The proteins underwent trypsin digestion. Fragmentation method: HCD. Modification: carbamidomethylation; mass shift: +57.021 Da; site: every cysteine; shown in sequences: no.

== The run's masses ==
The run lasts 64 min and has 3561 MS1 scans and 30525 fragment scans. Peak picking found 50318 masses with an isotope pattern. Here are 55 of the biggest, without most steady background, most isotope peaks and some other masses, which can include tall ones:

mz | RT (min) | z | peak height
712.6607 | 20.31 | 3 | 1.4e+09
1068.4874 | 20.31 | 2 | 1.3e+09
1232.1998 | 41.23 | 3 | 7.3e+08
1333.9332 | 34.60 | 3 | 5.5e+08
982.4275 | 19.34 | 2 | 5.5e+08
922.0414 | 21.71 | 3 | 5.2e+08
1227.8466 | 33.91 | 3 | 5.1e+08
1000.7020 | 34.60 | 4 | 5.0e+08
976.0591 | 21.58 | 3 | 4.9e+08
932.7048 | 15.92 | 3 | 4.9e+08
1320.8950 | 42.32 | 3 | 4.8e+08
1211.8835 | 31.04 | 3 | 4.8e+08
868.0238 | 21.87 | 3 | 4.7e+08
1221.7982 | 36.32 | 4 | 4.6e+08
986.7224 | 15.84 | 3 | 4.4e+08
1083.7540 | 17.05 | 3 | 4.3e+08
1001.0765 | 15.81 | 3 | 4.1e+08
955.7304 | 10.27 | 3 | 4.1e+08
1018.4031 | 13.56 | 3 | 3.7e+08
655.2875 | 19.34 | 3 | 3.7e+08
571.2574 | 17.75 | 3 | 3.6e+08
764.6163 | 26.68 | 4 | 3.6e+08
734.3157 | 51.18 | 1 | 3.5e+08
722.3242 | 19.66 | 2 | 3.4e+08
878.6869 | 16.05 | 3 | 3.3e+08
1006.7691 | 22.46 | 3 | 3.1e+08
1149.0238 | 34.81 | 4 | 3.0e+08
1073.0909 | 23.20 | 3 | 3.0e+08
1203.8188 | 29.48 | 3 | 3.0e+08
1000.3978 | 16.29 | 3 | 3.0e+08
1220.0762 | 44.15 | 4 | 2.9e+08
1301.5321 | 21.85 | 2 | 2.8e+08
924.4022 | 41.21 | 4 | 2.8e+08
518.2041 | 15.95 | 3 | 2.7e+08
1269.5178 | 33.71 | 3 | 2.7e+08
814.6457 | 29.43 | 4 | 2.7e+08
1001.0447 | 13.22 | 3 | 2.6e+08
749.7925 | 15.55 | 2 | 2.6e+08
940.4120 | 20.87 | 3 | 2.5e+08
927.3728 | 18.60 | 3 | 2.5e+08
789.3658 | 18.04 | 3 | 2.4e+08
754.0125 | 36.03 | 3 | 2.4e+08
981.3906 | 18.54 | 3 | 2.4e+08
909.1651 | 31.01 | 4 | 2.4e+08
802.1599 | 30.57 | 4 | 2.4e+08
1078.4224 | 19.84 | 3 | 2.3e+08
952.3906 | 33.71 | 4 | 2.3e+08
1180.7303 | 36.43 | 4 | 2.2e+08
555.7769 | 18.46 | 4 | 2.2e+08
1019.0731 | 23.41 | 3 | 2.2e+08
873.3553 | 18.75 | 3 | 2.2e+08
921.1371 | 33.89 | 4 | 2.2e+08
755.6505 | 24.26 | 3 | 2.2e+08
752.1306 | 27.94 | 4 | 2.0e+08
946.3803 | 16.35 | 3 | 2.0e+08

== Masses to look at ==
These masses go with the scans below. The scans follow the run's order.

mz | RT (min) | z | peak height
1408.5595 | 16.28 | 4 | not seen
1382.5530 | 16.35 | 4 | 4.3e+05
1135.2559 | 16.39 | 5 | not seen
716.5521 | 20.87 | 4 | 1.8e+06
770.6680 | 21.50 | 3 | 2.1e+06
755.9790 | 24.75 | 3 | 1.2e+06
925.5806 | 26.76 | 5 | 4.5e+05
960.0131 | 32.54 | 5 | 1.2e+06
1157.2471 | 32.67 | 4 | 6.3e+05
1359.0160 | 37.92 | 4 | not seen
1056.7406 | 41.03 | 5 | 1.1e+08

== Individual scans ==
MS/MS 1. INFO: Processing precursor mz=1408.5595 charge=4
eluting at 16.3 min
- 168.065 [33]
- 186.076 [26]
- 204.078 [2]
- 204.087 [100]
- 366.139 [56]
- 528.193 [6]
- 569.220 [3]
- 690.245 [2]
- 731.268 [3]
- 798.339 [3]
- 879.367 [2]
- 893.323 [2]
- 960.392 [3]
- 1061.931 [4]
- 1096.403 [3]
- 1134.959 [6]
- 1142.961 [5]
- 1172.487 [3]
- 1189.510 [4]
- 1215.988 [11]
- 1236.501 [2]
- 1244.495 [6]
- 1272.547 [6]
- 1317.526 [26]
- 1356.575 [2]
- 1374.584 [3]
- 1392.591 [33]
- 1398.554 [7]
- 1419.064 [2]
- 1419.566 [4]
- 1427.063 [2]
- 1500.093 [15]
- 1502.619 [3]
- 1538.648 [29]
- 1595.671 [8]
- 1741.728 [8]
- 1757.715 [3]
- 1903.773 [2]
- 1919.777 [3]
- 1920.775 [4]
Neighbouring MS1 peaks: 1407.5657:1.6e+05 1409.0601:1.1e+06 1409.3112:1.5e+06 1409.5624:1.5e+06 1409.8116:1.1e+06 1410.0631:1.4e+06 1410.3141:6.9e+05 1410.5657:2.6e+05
Possible peptides: none found

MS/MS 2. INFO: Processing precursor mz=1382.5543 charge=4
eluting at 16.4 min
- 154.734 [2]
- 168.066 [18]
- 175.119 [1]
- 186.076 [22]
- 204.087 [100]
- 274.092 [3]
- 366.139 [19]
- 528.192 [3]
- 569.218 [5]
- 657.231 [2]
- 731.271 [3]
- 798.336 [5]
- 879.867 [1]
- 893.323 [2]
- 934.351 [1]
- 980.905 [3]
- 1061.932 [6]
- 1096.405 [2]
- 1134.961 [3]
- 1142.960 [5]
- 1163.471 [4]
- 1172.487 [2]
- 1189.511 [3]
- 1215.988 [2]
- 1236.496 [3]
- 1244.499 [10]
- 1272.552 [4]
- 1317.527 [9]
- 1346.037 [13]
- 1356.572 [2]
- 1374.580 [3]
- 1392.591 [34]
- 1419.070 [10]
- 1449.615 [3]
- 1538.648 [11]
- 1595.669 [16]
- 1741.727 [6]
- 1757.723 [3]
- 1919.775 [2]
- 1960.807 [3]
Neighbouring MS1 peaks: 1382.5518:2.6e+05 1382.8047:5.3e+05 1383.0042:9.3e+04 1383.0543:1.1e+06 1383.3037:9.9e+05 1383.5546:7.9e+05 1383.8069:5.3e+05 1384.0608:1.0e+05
Possible peptides: not identified

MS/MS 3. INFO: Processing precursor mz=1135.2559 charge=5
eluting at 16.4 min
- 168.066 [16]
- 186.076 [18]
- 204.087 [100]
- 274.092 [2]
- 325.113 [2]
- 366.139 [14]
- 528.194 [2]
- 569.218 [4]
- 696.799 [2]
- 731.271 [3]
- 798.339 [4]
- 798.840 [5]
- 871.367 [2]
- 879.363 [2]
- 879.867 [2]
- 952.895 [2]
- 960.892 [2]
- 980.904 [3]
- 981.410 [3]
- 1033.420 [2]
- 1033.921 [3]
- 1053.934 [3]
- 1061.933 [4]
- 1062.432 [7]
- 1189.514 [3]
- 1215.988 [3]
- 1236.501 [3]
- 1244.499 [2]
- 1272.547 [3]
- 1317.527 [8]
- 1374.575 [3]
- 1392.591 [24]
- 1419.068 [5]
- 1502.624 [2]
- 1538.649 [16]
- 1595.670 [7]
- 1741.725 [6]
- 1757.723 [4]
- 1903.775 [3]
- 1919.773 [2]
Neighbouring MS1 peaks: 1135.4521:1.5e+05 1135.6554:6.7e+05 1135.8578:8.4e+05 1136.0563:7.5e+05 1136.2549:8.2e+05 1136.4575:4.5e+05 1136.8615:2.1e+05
Possible peptides: unknown

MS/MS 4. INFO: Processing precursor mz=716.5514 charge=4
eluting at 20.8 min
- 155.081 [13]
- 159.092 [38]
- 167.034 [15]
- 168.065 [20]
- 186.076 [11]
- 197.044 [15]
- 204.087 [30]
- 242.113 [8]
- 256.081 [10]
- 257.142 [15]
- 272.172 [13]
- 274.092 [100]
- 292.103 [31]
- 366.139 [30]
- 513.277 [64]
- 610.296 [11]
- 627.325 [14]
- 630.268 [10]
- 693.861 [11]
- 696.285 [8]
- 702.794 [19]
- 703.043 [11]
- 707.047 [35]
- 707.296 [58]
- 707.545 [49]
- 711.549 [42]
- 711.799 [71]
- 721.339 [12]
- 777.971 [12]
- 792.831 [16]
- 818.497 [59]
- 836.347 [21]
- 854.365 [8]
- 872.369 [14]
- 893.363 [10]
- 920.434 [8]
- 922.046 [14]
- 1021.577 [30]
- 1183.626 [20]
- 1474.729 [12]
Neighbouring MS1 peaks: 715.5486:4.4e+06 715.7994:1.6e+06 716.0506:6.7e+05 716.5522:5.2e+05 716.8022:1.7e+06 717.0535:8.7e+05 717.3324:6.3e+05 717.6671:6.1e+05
Possible peptides: unknown

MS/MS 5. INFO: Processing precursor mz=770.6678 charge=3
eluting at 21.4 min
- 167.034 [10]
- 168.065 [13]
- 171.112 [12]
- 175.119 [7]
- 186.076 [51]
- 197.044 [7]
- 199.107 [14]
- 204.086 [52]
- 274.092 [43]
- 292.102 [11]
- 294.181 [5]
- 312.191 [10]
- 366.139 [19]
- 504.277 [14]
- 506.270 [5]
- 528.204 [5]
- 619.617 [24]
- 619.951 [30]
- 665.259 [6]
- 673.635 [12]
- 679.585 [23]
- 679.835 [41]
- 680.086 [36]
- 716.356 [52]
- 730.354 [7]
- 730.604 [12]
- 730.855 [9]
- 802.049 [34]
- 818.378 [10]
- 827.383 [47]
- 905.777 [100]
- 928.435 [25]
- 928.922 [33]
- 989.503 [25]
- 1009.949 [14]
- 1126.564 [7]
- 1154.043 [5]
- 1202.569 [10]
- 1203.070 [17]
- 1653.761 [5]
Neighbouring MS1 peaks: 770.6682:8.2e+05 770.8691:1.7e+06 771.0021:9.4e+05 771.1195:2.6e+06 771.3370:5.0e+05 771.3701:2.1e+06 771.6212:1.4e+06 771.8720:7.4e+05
Possible peptides: unassigned

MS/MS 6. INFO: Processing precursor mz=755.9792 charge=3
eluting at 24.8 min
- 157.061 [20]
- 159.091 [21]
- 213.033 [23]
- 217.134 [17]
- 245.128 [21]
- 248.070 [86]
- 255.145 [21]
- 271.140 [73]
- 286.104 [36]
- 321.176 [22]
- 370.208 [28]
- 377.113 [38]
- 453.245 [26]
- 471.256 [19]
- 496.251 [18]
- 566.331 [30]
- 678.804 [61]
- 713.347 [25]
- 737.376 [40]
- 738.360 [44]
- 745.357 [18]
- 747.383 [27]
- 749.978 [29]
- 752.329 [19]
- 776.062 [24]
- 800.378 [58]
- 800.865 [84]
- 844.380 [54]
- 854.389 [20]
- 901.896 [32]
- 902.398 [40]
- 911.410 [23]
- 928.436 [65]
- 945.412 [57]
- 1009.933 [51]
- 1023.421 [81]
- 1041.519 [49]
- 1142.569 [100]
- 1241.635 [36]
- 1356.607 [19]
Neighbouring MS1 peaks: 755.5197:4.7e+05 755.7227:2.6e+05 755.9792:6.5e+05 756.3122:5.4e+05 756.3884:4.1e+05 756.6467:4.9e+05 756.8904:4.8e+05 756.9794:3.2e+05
Possible peptides:
- SCESNSPFPVHPGTAECCTK with an M+1 precursor - fair
- SCESDAPFPVHPGTSECCTK - speculative
Peak labels under the best match:
- 157.061 [20] (none)
- 159.091 [21] (none)
- 213.033 [23] (none)
- 217.134 [17] (none)
- 245.128 [21] (none)
- 248.070 [86] (b2)
- 255.145 [21] (none)
- 271.140 [73] (none)
- 286.104 [36] (none)
- 321.176 [22] (none)
- 370.208 [28] (none)
- 377.113 [38] (b3)
- 453.245 [26] (none)
- 471.256 [19] (none)
- 496.251 [18] (none)
- 566.331 [30] (none)
- 678.804 [61] (y12++)
- 713.347 [25] (none)
- 737.376 [40] (none)
- 738.360 [44] (none)
- 745.357 [18] (none)
- 747.383 [27] (none)
- 749.978 [29] (prec-NH3+++)
- 752.329 [19] (none)
- 776.062 [24] (none)
- 800.378 [58] (none)
- 800.865 [84] (y14++)
- 844.380 [54] (y15++)
- 854.389 [20] (none)
- 901.896 [32] (none)
- 902.398 [40] (none)
- 911.410 [23] (none)
- 928.436 [65] (none)
- 945.412 [57] (none)
- 1009.933 [51] (none)
- 1023.421 [81] (y9)
- 1041.519 [49] (none)
- 1142.569 [100] (none)
- 1241.635 [36] (none)
- 1356.607 [19] (y12)
Apparently also in the isolation window: AAQVTIQSSGTFSSK (2+, m/z 756.39): b3 271.140, y3 321.176, b4 370.208, b5 471.256, y7 713.347, y8 800.378, y9 928.436, y10 1041.519, y11 1142.569, y12 1241.635

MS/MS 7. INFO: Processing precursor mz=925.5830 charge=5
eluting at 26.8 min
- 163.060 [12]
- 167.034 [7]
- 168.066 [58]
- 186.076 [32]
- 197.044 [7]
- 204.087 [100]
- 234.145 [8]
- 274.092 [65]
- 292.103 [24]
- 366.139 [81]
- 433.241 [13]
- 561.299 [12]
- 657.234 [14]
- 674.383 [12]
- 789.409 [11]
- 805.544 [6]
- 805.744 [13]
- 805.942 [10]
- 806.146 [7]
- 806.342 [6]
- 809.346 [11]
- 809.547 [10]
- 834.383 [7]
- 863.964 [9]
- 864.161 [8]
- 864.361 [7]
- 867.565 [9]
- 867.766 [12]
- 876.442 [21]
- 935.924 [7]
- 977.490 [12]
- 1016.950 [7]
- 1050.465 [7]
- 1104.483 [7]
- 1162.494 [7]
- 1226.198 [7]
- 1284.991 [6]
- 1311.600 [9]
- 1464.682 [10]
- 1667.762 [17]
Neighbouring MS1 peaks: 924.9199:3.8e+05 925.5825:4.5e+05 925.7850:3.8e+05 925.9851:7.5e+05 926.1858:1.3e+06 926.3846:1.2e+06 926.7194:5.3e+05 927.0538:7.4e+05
Possible peptides: none found

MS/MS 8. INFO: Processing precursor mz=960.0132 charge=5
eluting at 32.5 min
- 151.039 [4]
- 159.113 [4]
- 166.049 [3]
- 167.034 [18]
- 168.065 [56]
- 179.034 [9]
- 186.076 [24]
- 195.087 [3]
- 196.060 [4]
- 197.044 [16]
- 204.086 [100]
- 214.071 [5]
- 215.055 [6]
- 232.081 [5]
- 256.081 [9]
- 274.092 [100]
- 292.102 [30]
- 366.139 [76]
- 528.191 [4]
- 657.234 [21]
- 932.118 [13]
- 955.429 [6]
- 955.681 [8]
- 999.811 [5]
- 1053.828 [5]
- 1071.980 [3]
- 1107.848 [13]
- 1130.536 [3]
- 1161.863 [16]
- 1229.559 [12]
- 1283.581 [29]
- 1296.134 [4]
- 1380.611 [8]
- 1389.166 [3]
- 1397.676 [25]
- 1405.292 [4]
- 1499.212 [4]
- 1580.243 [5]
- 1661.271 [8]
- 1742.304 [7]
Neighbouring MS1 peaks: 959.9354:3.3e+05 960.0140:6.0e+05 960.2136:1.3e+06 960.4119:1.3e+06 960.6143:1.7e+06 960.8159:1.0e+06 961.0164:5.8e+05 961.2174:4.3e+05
Possible peptides: no peptide assigned

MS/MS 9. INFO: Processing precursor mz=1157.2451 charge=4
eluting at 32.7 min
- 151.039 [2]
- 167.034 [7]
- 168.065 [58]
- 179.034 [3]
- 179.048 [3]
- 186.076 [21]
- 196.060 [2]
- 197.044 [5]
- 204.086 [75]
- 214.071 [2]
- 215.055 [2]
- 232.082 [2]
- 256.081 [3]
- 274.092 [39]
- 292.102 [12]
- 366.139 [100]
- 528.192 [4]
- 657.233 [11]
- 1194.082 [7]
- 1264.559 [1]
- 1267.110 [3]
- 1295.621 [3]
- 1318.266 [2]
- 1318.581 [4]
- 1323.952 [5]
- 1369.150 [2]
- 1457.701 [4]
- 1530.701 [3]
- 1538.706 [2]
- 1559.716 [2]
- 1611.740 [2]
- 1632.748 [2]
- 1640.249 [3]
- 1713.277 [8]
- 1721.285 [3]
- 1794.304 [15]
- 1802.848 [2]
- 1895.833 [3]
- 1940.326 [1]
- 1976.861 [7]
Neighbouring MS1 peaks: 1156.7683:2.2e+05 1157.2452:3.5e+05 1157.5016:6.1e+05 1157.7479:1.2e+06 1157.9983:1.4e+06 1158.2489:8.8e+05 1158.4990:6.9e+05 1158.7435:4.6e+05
Possible peptides: no confident match

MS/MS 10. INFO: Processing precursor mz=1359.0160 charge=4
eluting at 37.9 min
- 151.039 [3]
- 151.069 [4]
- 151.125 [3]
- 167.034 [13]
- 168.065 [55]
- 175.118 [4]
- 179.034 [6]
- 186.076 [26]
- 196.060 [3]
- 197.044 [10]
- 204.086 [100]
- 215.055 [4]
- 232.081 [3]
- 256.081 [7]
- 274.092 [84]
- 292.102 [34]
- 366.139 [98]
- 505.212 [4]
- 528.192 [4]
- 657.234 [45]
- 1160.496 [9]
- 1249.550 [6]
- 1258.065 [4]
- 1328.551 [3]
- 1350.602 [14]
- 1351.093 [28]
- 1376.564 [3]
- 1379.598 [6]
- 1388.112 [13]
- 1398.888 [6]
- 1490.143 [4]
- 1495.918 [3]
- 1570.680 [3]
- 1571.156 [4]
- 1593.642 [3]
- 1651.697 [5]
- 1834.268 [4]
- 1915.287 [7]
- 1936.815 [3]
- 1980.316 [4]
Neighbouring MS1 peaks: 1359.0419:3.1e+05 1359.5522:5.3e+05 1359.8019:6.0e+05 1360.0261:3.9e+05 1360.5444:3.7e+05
Possible peptides: not identified

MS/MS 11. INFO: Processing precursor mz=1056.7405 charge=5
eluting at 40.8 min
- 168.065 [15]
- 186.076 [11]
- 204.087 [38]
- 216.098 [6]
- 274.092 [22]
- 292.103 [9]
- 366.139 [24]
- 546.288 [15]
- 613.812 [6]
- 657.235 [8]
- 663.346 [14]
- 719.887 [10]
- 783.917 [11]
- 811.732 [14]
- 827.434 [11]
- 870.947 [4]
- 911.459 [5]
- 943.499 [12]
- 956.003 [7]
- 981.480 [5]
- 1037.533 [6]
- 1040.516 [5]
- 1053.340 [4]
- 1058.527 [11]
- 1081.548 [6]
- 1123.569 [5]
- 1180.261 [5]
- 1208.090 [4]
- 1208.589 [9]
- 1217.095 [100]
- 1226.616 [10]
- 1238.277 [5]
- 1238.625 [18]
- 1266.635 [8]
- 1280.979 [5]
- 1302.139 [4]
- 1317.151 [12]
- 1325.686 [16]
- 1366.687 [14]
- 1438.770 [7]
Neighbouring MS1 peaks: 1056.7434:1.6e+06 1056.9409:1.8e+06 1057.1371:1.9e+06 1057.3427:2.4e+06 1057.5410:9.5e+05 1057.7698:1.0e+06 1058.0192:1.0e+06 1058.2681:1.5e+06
Possible peptides: none found

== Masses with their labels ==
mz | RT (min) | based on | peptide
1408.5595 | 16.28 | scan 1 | no label
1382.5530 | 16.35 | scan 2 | no label
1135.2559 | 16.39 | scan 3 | no label
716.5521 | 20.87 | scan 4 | no label
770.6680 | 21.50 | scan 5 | no label
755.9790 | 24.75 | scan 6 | SCESNSPFPVHPGTAECCTK with an M+1 precursor (uncertain)
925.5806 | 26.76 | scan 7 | no label
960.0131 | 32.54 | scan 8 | no label
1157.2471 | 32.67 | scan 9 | no label
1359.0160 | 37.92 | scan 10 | no label
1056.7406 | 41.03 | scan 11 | no label